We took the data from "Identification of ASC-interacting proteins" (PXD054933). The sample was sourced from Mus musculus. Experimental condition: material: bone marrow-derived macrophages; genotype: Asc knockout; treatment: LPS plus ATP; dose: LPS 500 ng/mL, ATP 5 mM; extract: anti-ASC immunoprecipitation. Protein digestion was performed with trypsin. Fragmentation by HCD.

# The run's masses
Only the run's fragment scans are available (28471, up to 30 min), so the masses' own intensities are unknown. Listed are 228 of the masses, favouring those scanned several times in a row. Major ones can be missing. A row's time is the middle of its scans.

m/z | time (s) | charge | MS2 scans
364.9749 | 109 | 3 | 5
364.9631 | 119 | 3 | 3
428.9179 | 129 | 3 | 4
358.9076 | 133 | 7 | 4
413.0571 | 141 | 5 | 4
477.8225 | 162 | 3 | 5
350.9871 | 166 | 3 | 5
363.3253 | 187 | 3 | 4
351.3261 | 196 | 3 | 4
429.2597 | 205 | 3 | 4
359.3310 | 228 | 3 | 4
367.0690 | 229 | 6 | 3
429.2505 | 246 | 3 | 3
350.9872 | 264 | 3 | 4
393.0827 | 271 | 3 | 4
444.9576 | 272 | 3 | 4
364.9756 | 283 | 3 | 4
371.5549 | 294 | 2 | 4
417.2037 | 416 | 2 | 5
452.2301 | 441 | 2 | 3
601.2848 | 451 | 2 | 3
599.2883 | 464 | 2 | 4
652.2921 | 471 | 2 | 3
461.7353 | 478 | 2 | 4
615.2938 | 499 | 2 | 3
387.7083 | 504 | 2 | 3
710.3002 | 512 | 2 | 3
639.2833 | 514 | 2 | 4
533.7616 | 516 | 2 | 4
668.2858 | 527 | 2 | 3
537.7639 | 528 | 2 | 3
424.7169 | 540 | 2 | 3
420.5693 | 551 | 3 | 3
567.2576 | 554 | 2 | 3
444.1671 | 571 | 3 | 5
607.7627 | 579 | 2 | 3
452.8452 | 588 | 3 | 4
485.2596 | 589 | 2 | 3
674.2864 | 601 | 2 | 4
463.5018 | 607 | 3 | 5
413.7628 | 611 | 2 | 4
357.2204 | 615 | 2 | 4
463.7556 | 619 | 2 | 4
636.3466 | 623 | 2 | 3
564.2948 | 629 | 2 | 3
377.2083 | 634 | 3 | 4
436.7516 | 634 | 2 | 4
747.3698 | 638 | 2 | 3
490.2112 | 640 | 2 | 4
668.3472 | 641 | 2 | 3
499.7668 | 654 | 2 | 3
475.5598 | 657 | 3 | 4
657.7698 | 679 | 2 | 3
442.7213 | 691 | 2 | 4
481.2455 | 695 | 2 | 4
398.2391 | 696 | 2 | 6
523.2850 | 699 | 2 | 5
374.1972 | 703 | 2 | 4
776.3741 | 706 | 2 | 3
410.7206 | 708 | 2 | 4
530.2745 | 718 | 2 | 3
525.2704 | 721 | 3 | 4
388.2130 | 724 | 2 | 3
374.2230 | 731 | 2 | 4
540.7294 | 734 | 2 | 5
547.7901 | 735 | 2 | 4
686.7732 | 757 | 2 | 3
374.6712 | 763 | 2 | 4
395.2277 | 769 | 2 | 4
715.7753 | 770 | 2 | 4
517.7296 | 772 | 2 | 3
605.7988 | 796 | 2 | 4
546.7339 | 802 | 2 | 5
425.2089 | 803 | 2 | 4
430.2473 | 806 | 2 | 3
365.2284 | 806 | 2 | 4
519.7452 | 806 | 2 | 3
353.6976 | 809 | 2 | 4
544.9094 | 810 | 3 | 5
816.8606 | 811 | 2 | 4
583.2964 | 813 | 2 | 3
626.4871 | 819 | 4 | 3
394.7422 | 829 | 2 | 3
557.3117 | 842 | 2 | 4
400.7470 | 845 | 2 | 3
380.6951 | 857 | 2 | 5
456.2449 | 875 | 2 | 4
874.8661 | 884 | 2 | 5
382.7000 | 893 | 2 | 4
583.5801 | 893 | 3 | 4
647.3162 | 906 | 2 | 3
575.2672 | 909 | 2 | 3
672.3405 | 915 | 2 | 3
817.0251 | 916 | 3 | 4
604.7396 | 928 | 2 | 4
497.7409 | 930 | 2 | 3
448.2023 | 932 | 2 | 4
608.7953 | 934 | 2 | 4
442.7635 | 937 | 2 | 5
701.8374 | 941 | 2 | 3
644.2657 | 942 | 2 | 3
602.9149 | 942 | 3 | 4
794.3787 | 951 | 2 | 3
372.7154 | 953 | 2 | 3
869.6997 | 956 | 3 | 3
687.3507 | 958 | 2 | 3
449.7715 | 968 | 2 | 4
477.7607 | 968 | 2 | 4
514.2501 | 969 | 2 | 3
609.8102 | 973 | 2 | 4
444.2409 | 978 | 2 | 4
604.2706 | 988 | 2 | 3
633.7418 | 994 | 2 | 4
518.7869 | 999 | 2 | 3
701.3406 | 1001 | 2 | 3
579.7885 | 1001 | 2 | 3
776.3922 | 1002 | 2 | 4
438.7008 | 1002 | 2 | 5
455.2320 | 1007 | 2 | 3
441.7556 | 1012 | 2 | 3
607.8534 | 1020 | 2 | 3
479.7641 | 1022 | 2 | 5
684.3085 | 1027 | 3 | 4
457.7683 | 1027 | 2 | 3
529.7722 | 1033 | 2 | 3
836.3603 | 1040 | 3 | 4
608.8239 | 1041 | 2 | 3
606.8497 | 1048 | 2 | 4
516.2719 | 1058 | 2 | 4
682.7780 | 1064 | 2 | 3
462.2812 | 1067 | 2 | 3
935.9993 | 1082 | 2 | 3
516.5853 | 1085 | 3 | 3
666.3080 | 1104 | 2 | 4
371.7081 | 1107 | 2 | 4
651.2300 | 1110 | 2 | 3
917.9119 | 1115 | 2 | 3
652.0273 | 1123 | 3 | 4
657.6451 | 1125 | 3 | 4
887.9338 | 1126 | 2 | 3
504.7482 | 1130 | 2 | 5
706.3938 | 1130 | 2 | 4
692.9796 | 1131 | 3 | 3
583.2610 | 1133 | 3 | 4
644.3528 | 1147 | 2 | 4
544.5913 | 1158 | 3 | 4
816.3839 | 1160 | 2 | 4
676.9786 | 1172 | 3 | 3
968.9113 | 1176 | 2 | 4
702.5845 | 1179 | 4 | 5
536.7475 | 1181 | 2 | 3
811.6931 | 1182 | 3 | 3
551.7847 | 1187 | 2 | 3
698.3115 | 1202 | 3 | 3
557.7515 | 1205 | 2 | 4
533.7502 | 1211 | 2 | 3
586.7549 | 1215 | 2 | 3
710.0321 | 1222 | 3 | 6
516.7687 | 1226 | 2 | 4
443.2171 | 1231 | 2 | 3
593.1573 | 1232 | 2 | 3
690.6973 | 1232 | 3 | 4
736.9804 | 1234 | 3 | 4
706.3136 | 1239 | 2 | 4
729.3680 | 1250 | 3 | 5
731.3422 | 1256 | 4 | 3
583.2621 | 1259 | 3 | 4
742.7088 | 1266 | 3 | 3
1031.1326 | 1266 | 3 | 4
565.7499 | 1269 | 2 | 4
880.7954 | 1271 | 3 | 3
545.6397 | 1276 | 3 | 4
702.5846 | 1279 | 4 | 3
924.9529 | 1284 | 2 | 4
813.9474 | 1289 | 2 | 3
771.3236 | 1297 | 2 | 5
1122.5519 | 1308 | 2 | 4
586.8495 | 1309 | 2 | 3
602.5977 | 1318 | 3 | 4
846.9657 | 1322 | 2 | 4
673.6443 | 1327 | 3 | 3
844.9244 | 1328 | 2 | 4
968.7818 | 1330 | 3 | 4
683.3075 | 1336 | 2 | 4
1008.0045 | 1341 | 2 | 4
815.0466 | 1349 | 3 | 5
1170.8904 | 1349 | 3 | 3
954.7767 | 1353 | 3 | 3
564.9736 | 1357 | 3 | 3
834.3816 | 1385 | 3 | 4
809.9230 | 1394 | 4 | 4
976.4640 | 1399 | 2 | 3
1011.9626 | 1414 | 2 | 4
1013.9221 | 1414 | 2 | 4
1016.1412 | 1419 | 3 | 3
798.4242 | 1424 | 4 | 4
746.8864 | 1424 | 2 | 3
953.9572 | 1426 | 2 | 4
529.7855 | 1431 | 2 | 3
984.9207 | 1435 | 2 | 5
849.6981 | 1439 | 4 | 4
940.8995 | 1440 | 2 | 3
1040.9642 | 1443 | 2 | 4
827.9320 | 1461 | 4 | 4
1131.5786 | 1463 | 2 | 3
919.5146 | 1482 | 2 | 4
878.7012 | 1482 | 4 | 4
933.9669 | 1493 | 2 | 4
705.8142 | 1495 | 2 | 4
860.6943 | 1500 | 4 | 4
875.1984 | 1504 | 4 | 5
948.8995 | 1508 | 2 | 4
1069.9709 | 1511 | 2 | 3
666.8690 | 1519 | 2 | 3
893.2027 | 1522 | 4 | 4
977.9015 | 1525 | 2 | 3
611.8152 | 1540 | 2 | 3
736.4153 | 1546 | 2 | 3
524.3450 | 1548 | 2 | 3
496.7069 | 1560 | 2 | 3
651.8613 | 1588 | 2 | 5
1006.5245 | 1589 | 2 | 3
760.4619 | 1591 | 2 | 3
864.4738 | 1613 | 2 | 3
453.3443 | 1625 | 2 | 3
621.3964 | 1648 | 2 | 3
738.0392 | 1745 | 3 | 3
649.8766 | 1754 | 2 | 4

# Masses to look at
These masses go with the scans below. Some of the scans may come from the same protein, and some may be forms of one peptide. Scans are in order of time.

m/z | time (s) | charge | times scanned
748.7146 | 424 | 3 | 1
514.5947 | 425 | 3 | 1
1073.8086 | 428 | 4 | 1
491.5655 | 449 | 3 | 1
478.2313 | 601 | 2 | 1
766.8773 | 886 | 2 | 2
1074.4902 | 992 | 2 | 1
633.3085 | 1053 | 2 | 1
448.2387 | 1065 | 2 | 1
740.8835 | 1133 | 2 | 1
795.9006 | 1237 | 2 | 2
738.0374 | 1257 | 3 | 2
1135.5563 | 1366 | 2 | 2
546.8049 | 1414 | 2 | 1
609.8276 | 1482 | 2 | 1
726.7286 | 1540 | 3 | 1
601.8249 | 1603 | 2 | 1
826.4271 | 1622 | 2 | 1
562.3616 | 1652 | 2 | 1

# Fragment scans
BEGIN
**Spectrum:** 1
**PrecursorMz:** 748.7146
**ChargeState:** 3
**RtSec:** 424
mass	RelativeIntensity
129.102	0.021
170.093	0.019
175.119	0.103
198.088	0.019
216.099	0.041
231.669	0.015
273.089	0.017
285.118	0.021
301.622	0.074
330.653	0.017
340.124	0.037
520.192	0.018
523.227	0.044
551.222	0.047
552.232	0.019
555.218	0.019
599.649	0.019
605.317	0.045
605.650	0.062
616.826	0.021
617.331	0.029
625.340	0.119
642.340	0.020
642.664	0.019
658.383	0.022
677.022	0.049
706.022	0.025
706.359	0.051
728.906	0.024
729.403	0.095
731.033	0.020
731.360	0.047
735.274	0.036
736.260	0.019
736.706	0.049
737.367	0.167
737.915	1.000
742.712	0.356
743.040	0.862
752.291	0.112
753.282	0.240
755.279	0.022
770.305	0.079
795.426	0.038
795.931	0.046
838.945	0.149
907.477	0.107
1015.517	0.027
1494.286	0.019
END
Peak assignments: 737.92 (y13++) | 743.04 (prec-NH3+++) | 742.71 (prec-H2O+++) | 753.28 (b7-NH3) | 838.95 (y15++) | 625.34 (y11++) | 752.29 (b7-H2O) | 907.48 (y16++) | 175.12 (y1) | 729.40 (y13-NH3++) | 770.31 (b7) | 706.36 (y19+++ isotope) | 551.22 (b5-NH3) | 795.93 (y14++ isotope) | 216.10 (b2) | 795.43 (y14++) | 340.12 (internal-HSD) | 617.33 (y11-NH3++ isotope) | 706.02 (y19+++) | 728.91 (y13-H2O++) | 658.38 (y6) | 285.12 (b3-H2O) | 616.83 (y11-NH3++) | 198.09 (b2-H2O)
Proposed peptides: {"QSSQHSDPKPHSNRPSTVVR": 0.90}
Source protein: Katanin p60 ATPase-containing subunit A1 (Katna1, Q9WV86)

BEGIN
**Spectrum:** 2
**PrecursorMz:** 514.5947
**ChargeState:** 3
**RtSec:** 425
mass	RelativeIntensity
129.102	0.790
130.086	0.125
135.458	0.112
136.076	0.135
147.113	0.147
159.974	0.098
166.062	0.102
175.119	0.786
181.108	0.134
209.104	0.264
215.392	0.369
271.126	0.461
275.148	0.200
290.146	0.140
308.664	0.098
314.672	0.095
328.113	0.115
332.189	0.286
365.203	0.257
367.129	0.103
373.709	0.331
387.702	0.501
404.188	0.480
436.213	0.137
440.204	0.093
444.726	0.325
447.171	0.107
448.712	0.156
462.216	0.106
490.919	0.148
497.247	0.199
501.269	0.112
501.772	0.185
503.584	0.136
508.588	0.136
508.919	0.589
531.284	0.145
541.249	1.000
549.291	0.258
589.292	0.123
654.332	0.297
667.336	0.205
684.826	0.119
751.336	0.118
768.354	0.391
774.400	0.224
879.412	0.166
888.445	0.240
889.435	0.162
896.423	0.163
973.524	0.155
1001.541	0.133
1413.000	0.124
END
Peak assignments: 541.25 (y4) | 175.12 (y1) | 508.92 (prec-NH3+++) | 387.70 (b7++) | 404.19 (y3) | 271.13 (y4++) | 444.73 (b8++) | 654.33 (y5) | 209.10 (b2) | 549.29 (b5) | 365.20 (b3) | 888.45 (b8) | 774.40 (b7) | 667.34 (y11++) | 275.15 (b5++) | 497.25 (y8++) | 879.41 (y7-NH3) | 896.42 (y7) | 490.92 (y12+++) | 531.28 (b5-H2O) | 290.15 (y2) | 436.21 (b8-NH3++) | 508.59 (prec-H2O+++) | 181.11 (a2) | 1001.54 (b9) | 589.29 (y10++) | 751.34 (y6-NH3) | 501.27 (b9++) | 314.67 (b6-H2O++) | 440.20 (y7-NH3++)
Proposed peptides: {"AHRPSPQNLHNDR": 0.99}
Source protein: Katanin p60 ATPase-containing subunit A1 (Katna1, Q9WV86)

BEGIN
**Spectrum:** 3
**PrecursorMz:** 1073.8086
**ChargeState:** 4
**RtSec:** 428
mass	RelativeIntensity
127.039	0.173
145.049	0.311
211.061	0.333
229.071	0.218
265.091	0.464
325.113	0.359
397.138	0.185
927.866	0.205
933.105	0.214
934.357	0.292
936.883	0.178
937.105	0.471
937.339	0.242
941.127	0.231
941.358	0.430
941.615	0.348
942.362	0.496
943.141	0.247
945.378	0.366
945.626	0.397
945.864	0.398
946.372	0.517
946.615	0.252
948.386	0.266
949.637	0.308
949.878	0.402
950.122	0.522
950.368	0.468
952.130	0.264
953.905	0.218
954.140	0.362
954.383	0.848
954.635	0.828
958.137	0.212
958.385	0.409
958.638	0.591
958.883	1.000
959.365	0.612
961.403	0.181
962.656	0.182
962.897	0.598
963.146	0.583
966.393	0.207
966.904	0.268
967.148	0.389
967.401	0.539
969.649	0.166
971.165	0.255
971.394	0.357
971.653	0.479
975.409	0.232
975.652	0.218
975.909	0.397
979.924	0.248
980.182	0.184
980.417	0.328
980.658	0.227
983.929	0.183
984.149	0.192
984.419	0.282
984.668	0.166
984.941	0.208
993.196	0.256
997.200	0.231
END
Peak assignments: no ion series assigned
Proposed peptides: no reliable match

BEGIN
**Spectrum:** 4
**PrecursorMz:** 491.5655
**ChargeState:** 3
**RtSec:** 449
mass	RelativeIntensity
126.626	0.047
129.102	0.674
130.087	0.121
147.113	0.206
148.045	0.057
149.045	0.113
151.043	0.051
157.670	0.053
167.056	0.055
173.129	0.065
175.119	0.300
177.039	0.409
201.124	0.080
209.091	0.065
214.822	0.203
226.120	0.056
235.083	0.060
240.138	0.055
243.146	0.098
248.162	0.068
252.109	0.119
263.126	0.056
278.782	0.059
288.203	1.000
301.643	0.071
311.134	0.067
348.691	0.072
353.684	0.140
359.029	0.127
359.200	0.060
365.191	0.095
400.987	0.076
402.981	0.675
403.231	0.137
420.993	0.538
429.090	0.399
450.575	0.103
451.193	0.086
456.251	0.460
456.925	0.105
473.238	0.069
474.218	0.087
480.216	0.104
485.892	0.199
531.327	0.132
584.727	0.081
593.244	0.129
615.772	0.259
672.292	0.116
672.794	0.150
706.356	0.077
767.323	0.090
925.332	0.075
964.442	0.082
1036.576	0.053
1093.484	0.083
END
Peak assignments: 288.20 (y2) | 175.12 (y1) | 615.77 (y9++) | 485.89 (prec-NH3+++) | 672.79 (y10++) | 353.68 (y5++) | 403.23 (y3) | 593.24 (b9++) | 243.15 (b2) | 767.32 (b6) | 474.22 (y7-NH3++) | 1093.48 (y8) | 964.44 (y7) | 584.73 (b9-NH3++) | 706.36 (y5) | 311.13 (b5-NH3++) | 226.12 (b2-NH3)
Proposed peptides: {"KNHEEEM[+15.9949]K[+27.9949]DLR": 0.90}
Source protein: Keratin, type I cytoskeletal 10 (KRT10, P13645, Homo sapiens) (or a close relative), a common contaminant

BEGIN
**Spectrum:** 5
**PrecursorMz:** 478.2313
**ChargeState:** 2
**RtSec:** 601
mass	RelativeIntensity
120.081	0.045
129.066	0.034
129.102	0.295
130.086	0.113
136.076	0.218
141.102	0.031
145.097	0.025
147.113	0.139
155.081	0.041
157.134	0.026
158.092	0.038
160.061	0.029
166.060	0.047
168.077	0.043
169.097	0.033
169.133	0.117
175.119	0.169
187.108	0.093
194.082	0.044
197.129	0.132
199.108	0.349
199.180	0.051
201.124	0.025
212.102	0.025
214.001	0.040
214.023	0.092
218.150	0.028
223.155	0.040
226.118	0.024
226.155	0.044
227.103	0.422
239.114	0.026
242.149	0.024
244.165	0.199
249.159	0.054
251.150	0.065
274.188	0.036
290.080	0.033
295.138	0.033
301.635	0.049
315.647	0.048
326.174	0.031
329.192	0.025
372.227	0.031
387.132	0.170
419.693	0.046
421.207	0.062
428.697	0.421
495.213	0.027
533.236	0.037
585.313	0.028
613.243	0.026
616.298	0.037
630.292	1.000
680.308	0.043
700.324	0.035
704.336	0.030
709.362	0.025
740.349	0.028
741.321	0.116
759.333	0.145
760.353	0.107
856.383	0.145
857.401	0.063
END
Peak assignments: 630.29 (y5) | 227.10 (internal-PE) | 428.70 (y7++) | 199.11 (internal-PE-CO) | 129.10 (y1-H2O) | 244.17 (y2) | 387.13 (internal-PC[+58.0055]Q) | 856.38 (y7) | 759.33 (y6) | 147.11 (y1) | 197.13 (b2) | 169.13 (a2) | 741.32 (y6-H2O) | 130.09 (y1-NH3) | 315.65 (y5++) | 419.69 (y7-H2O++) | 226.16 (y2-H2O) | 533.24 (y4) | 290.08 (internal-C[+58.0055]Q) | 372.23 (y3) | 326.17 (b3) | 226.12 (internal-QP)
Proposed peptides: {"VPEPC[+58.0055]QPK": 0.90}
Source protein: Cornifin-A (Sprr1a, Q62266)

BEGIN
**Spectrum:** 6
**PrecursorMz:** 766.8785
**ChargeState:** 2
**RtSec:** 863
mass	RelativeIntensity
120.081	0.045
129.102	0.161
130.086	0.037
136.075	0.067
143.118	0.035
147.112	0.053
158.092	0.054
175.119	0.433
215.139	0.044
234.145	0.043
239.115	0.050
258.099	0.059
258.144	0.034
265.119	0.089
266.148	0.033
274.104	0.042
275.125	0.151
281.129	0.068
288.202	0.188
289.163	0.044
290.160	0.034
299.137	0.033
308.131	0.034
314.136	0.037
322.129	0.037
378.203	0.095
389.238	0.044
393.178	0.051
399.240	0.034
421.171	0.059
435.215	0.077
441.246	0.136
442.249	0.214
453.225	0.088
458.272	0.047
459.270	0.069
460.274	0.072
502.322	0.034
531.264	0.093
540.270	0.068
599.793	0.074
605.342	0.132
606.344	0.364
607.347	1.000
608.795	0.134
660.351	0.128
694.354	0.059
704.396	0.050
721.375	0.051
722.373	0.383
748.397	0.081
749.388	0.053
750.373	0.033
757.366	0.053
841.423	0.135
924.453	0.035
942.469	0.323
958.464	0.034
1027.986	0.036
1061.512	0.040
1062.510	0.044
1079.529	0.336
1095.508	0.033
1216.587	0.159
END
Peak assignments: no ion series assigned
Proposed peptides: no peptide assigned

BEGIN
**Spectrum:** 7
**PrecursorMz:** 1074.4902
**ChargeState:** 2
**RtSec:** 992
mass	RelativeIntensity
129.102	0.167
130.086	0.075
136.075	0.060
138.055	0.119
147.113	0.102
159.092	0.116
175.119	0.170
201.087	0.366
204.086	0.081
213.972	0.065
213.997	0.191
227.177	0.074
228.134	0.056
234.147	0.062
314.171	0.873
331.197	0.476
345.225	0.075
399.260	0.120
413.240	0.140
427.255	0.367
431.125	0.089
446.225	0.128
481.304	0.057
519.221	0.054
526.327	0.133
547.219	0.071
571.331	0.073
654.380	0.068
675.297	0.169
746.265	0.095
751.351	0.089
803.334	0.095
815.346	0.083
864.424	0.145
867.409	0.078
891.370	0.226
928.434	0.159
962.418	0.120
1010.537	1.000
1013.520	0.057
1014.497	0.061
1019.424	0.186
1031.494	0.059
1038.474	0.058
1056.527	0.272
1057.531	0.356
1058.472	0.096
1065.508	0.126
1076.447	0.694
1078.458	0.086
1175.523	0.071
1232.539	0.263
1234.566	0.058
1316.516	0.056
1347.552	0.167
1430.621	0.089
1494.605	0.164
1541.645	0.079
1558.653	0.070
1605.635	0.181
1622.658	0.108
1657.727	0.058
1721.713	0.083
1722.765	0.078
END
Peak assignments: 314.17 (b3) | 1076.45 (y11) | 331.20 (y3) | 427.26 (b4) | 201.09 (b2) | 1232.54 (y13) | 891.37 (y8) | 1019.42 (y10) | 1605.64 (y16-NH3) | 675.30 (y6) | 1347.55 (y14) | 129.10 (y1-H2O) | 1494.61 (y15) | 526.33 (b5) | 446.23 (y4) | 399.26 (a4) | 962.42 (y9) | 1622.66 (y16) | 147.11 (y1) | 1721.71 (y17) | 130.09 (y1-NH3) | 227.18 (internal-LL) | 1175.52 (y12) | 1558.65 (y16-CH4SO) | 654.38 (b6) | 234.15 (y2) | 1657.73 (y17-CH4SO) | 228.13 (internal-VQ)
Proposed peptides: {"AELLVQM[+15.9949]DGVGGASENDDPSK": 0.99}
Source protein: Katanin p60 ATPase-containing subunit A1 (Katna1, Q9WV86)

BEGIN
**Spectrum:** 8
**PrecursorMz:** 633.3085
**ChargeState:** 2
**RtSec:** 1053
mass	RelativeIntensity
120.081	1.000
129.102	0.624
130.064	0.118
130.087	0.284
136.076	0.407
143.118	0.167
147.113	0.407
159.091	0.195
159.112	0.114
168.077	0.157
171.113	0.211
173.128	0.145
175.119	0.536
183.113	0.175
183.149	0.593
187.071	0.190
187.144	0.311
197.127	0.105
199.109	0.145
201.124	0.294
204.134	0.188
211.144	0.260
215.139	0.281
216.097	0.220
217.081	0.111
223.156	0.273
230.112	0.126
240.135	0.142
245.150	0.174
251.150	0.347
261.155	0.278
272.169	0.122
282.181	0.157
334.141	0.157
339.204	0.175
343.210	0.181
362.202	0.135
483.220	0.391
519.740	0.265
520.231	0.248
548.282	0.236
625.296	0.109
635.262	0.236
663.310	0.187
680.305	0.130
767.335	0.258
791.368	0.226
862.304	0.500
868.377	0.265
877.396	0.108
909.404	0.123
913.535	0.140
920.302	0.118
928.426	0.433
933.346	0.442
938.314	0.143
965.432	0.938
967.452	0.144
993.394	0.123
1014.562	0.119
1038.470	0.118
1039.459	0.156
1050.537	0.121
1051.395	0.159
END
Peak assignments: no ion series assigned
Proposed peptides: no confident match

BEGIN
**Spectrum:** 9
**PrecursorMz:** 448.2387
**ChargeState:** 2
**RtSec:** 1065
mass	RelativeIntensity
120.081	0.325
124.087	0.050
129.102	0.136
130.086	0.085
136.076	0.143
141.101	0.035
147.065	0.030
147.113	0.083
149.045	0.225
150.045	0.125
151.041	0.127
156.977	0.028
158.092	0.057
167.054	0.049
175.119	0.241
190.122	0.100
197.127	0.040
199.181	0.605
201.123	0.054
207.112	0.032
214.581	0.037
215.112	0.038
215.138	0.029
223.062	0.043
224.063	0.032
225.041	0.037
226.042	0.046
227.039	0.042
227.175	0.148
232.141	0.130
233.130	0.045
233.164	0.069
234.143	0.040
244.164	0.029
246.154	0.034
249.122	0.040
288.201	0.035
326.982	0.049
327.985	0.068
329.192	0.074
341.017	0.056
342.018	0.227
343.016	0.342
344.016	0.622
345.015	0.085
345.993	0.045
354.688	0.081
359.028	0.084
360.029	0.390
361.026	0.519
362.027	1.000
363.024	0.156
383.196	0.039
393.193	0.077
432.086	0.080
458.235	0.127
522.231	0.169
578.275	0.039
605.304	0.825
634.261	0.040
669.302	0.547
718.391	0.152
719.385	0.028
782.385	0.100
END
Peak assignments: 605.30 (y5-CH4SO) | 199.18 (a2) | 669.30 (y5) | 120.08 (imm F) | 175.12 (y1) | 522.23 (y4) | 718.39 (y6-CH4SO) | 227.18 (b2) | 458.24 (y4-CH4SO) | 782.39 (y6) | 393.19 (y3) | 329.19 (y3-CH4SO) | 158.09 (y1-NH3) | 246.15 (y2)
Proposed peptides: {"LLFEM[+15.9949]AR": 0.99}
Source protein: Katanin p60 ATPase-containing subunit A1 (Katna1, Q9WV86) (or a close relative)

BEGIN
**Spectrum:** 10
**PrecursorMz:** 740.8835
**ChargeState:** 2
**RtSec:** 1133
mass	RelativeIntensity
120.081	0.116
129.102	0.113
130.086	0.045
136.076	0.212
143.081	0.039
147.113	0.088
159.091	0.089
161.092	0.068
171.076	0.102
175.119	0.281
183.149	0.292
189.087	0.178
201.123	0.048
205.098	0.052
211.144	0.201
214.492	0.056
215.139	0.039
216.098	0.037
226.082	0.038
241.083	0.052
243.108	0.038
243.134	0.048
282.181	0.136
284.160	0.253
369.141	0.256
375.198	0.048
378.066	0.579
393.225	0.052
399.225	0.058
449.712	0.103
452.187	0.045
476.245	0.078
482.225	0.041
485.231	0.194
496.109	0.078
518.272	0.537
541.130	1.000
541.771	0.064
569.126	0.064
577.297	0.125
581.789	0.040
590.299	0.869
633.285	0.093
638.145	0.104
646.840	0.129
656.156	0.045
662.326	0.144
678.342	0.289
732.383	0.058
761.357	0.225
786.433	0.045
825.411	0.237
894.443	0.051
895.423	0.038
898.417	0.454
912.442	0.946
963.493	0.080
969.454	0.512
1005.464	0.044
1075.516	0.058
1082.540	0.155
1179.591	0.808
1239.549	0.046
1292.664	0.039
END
Peak assignments: no ion series assigned
Proposed peptides: not identified

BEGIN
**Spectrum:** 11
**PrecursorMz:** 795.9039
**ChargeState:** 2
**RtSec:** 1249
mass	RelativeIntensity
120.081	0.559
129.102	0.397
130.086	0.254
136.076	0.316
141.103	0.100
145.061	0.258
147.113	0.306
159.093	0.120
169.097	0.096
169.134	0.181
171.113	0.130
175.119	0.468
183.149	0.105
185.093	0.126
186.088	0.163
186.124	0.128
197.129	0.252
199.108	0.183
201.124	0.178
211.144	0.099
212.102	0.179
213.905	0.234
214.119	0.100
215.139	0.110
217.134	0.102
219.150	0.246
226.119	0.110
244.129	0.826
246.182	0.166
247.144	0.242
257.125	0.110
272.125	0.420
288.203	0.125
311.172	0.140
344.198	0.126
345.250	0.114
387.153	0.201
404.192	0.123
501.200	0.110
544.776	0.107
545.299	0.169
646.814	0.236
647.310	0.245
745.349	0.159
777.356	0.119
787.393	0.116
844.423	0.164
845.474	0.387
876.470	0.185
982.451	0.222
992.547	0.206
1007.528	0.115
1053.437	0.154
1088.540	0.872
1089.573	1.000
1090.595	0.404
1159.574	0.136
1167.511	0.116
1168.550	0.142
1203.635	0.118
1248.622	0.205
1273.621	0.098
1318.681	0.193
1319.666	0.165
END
Peak assignments: 1088.54 (y10) | 120.08 (imm F) | 175.12 (y1) | 219.15 (a2) | 247.14 (b2) | 876.47 (y8) | 1159.57 (y11) | 288.20 (y2) | 404.19 (internal-FANA) | 787.39 (prec-NH3++) | 257.13 (internal-ANA) | 544.78 (y10++) | 1273.62 (y12)
Proposed peptides: {"VFANAPDSAC[+58.0055]VIGLR": 0.90}
Source protein: ATP-dependent 6-phosphofructokinase, liver type (Pfkl, P12382)

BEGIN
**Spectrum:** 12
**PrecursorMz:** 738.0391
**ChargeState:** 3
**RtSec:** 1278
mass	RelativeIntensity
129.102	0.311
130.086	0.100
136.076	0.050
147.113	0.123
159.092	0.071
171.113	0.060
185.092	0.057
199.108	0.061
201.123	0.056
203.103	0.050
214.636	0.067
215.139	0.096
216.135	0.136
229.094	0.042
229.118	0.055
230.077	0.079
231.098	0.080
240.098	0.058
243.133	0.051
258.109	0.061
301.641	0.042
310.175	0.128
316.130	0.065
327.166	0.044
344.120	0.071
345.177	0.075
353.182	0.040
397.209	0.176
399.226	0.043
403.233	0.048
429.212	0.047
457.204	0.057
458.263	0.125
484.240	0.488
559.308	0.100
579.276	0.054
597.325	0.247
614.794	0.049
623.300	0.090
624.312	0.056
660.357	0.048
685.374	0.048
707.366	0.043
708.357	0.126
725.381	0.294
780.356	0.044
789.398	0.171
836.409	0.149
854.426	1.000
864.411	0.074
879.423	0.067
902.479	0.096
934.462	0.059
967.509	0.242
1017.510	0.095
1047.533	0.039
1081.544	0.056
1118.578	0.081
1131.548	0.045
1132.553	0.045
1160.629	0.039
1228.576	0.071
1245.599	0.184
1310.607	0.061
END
Peak assignments: 854.43 (y7) | 484.24 (y4) | 129.10 (y1-H2O) | 725.38 (y6) | 597.33 (y5) | 967.51 (y8) | 1245.60 (b11) | 397.21 (y3) | 789.40 (b7) | 836.41 (y7-H2O) | 216.14 (b2) | 310.18 (y2) | 708.36 (y6-NH3) | 458.26 (b4) | 147.11 (y1) | 130.09 (y1-NH3) | 559.31 (b5) | 215.14 (internal-LT) | 902.48 (b8) | 1017.51 (b9) | 623.30 (b11++) | 231.10 (internal-TE) | 230.08 (internal-DN) | 345.18 (b3) | 344.12 (internal-DNN) | 1228.58 (b11-NH3) | 199.11 (y3++) | 1310.61 (y11) | 258.11 (internal-EQ) | 934.46 (y16++) | 240.10 (internal-EQ-H2O) | 457.20 (internal-IDNN) | 185.09 (internal-TT-H2O) | 201.12 (internal-IS) | 1081.54 (y9) | 229.12 (internal-ID) | 243.13 (internal-EL) | 136.08 (imm Y) | 203.10 (internal-TT) | 614.79 (b11-NH3++) | 660.36 (b6) | 1132.55 (b10 isotope) | 1131.55 (b10) | 327.17 (b3-H2O) | 707.37 (y6-H2O) | 229.09 (internal-NN)
Proposed peptides: {"SKELTTEIDNNIEQISSYK": 0.99}
Source protein: Keratin, type I cytoskeletal 10 (KRT10, P13645, Homo sapiens) (or a close relative), a common contaminant

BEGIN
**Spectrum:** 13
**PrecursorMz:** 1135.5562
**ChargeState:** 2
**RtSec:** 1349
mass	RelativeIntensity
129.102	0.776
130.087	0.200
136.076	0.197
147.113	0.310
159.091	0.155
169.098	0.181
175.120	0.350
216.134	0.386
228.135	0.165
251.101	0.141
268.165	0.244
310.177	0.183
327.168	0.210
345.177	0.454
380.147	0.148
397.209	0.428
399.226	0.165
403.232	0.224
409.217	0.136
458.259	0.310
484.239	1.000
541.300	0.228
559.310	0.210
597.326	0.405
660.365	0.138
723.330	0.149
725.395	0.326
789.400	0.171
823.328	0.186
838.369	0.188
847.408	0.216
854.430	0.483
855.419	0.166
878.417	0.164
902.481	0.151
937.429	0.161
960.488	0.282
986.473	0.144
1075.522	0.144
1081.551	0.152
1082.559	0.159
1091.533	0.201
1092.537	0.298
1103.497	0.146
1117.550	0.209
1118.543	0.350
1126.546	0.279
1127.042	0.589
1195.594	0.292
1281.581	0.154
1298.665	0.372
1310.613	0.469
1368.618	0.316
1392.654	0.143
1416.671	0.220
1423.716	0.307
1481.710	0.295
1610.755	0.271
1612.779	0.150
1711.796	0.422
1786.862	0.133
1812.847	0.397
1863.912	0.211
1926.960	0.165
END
Peak assignments: no ion series assigned
Proposed peptides: unidentified

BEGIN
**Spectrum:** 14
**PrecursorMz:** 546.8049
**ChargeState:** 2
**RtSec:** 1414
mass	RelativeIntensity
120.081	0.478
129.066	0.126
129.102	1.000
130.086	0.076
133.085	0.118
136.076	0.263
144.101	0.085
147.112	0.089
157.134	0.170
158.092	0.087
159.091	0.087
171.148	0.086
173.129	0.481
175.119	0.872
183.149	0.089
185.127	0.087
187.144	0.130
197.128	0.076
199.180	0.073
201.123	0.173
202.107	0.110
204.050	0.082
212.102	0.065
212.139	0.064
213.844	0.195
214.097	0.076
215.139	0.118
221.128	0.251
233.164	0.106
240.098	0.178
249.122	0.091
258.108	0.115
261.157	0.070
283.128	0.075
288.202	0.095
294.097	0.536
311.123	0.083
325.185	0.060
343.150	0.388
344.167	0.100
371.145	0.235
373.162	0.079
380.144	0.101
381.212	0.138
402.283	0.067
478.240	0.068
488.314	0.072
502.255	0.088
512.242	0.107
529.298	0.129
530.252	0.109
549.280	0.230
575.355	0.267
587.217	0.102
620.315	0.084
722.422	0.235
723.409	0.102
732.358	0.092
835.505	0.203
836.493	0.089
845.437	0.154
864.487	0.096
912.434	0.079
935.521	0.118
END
Peak assignments: 175.12 (y1) | 120.08 (imm F) | 575.36 (y5) | 722.42 (y6) | 835.51 (y7) | 240.10 (b2-H2O) | 258.11 (b2) | 288.20 (y2) | 158.09 (y1-NH3) | 488.31 (y4)
Proposed peptides: {"EQLFSSLLR": 0.90}
Source protein: Antigen peptide transporter 2 (Tap2, P36371)

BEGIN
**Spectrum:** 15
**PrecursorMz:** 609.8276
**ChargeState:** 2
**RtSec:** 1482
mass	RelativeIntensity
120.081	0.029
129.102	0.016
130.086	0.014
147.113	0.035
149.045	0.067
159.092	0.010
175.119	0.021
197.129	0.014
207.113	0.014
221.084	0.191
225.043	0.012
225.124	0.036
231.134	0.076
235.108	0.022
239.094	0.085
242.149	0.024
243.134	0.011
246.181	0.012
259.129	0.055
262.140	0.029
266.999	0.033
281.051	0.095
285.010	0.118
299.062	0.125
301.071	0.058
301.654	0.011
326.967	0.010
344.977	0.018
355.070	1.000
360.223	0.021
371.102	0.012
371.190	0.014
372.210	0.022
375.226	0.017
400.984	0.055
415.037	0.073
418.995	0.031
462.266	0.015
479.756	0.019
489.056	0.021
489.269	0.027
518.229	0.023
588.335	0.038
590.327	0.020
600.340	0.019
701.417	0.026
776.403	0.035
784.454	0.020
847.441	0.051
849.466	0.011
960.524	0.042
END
Peak assignments: 588.34 (y5) | 225.12 (b2-H2O) | 147.11 (y1) | 489.27 (y4) | 701.42 (y6) | 518.23 (b4) | 360.22 (y3) | 784.45 (y7-CH4SO) | 479.76 (y8-H2O++) | 129.10 (y1-H2O) | 371.19 (b3) | 130.09 (y1-NH3) | 246.18 (y2) | 243.13 (b2)
Proposed peptides: {"[+42.0106]-SLQM[+15.9949]IVENVK": 0.90}
Source protein: Katanin p60 ATPase-containing subunit A1 (Katna1, Q9WV86)

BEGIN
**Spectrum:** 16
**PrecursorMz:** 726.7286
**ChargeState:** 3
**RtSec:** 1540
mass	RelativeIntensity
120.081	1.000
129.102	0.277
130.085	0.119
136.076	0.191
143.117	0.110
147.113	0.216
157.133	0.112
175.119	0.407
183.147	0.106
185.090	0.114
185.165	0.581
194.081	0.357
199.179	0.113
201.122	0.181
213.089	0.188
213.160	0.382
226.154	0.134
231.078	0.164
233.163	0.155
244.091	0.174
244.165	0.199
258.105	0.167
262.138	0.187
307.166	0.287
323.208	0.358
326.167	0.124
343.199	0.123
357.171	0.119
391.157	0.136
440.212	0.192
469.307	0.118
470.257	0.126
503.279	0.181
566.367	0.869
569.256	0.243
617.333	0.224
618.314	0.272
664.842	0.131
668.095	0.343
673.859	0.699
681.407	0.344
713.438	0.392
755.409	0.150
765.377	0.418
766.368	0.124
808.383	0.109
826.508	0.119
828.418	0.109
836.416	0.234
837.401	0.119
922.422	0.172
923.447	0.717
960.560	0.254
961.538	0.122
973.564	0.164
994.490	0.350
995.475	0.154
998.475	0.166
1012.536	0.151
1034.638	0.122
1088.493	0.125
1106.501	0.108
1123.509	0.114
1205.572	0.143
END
Peak assignments: 120.08 (imm F) | 566.37 (y5) | 713.44 (y6) | 129.10 (y1-H2O) | 960.56 (y18++) | 147.11 (y1) | 244.17 (y2) | 922.42 (b9) | 973.56 (y8) | 231.08 (a2) | 1205.57 (b12) | 226.15 (y2-H2O) | 1088.49 (b11-H2O) | 130.09 (y1-NH3) | 826.51 (y7) | 469.31 (y4) | 808.38 (b7) | 1106.50 (b11)
Proposed peptides: {"C[+58.0055]PPPELLGGPSVFIFPPKPK": 0.90}

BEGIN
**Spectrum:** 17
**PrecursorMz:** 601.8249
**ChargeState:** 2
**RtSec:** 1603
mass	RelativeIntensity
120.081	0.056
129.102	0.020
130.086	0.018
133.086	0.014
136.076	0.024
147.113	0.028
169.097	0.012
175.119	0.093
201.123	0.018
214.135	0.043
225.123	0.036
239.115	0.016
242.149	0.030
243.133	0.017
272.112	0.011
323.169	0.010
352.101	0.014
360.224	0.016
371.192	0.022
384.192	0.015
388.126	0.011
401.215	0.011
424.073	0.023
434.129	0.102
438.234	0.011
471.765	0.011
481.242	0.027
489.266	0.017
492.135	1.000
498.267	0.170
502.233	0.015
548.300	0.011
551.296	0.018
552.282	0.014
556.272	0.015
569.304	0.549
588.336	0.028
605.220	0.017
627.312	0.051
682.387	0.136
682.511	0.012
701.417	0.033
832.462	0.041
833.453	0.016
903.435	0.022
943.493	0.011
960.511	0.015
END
Compared with scan 15, this peptide measures about 16.01 Da lighter. The peaks in common include scan 15's b2, b3, y1, y3, y4, y5 and y6. Shifted by that mass: scan 15's b4 to 502.23.
Peak assignments: 832.46 (y7) | 225.12 (b2-H2O) | 701.42 (y6) | 588.34 (y5) | 147.11 (y1) | 371.19 (b3) | 129.10 (y1-H2O) | 130.09 (y1-NH3) | 489.27 (y4) | 243.13 (b2) | 360.22 (y3) | 502.23 (b4) | 960.51 (y8) | 471.77 (y8-H2O++) | 943.49 (y8-NH3)
Proposed peptides: {"[+42.0106]-SLQMIVENVK": 0.90}
Source protein: Katanin p60 ATPase-containing subunit A1 (Katna1, Q9WV86)

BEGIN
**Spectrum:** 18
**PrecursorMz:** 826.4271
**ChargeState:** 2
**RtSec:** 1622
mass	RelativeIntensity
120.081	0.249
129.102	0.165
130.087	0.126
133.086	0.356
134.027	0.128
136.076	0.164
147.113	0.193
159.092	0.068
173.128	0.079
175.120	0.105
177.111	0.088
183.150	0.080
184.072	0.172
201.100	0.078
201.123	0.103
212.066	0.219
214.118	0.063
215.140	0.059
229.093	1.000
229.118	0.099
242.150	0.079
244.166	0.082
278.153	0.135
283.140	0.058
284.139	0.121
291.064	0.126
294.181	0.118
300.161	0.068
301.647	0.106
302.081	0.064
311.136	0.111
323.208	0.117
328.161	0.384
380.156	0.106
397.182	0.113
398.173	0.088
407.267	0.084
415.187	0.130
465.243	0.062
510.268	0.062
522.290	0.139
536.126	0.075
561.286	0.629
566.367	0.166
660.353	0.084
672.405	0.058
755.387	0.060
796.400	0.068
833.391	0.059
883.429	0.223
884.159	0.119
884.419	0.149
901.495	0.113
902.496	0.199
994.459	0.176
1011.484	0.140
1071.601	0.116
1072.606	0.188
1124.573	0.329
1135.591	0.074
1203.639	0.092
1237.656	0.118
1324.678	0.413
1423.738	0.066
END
Peak assignments: 229.09 (b2) | 1324.68 (y11) | 328.16 (b3) | 1124.57 (y9) | 120.08 (imm F) | 883.43 (y7) | 212.07 (b2-NH3) | 147.11 (y1) | 994.46 (y8-NH3) | 129.10 (y1-H2O) | 1011.48 (y8) | 522.29 (y4) | 415.19 (b4) | 130.09 (y1-NH3) | 294.18 (y2) | 1237.66 (y10) | 397.18 (b4-H2O) | 311.14 (b3-NH3) | 201.12 (internal-SL) | 229.12 (internal-ID) | 398.17 (b4-NH3) | 407.27 (y3) | 242.15 (internal-LQ) | 173.13 (internal-SL-CO) | 201.10 (a2) | 796.40 (y6) | 300.16 (a3) | 1423.74 (y12) | 214.12 (internal-NV) | 510.27 (b5-H2O)
Proposed peptides: {"NNVSLLQSC[+58.0055]IDLFK": 0.90}
Source protein: Sorting nexin-5 (Snx5, Q9D8U8)

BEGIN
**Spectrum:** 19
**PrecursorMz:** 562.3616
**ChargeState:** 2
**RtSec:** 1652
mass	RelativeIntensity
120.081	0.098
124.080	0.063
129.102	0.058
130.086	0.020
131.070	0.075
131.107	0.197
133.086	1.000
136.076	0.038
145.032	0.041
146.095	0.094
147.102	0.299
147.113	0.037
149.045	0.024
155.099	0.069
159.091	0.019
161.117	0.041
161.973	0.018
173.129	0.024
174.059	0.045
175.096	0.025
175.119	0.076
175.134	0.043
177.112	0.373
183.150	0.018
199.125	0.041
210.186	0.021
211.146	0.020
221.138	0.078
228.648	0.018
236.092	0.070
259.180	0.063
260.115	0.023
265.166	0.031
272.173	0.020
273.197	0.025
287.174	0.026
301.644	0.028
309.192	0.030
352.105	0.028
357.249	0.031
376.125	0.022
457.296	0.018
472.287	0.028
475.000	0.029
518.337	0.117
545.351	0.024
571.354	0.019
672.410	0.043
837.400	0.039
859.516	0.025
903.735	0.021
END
Peak assignments: no ion series assigned
Proposed peptides: unassigned

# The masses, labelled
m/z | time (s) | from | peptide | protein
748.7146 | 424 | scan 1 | QSSQHSDPKPHSNRPSTVVR | Katna1
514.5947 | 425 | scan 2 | AHRPSPQNLHNDR | Katna1
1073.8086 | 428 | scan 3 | unknown | -
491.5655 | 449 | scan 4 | KNHEEEM[+15.9949]K[+27.9949]DLR | KRT10 of Homo sapiens (or a close relative), a contaminant
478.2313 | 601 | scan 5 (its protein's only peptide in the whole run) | VPEPC[+58.0055]QPK | Sprr1a (rests on one peptide)
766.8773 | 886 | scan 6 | unknown | -
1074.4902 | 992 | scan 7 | AELLVQM[+15.9949]DGVGGASENDDPSK | Katna1
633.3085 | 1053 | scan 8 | unknown | -
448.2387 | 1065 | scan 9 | LLFEM[+15.9949]AR | Katna1 (or a close relative)
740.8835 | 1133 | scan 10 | unknown | -
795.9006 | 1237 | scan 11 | VFANAPDSAC[+58.0055]VIGLR | Pfkl
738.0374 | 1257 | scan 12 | SKELTTEIDNNIEQISSYK | KRT10 of Homo sapiens (or a close relative), a contaminant
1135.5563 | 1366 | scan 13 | unknown | -
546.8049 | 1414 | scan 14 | EQLFSSLLR | Tap2
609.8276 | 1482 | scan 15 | [+42.0106]-SLQM[+15.9949]IVENVK | Katna1
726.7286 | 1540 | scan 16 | C[+58.0055]PPPELLGGPSVFIFPPKPK | -
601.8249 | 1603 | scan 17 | [+42.0106]-SLQMIVENVK | Katna1
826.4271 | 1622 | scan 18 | NNVSLLQSC[+58.0055]IDLFK | Snx5
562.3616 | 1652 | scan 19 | unknown | -

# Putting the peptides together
- Scans 1, 2, 7, 9, 15 and 17: 5 peptides of Katanin p60 ATPase-containing subunit A1 (Katna1, Q9WV86). These scans cover residues 2-11, 116-148, 292-298 and 331-351 of its 491 residues. 1 of the peptides could also come from a close relative.
- Scans 4 and 12: 2 peptides of Keratin, type I cytoskeletal 10 (KRT10, P13645, Homo sapiens), a common contaminant. These scans cover residues 285-295 and 344-362 of its 584 residues.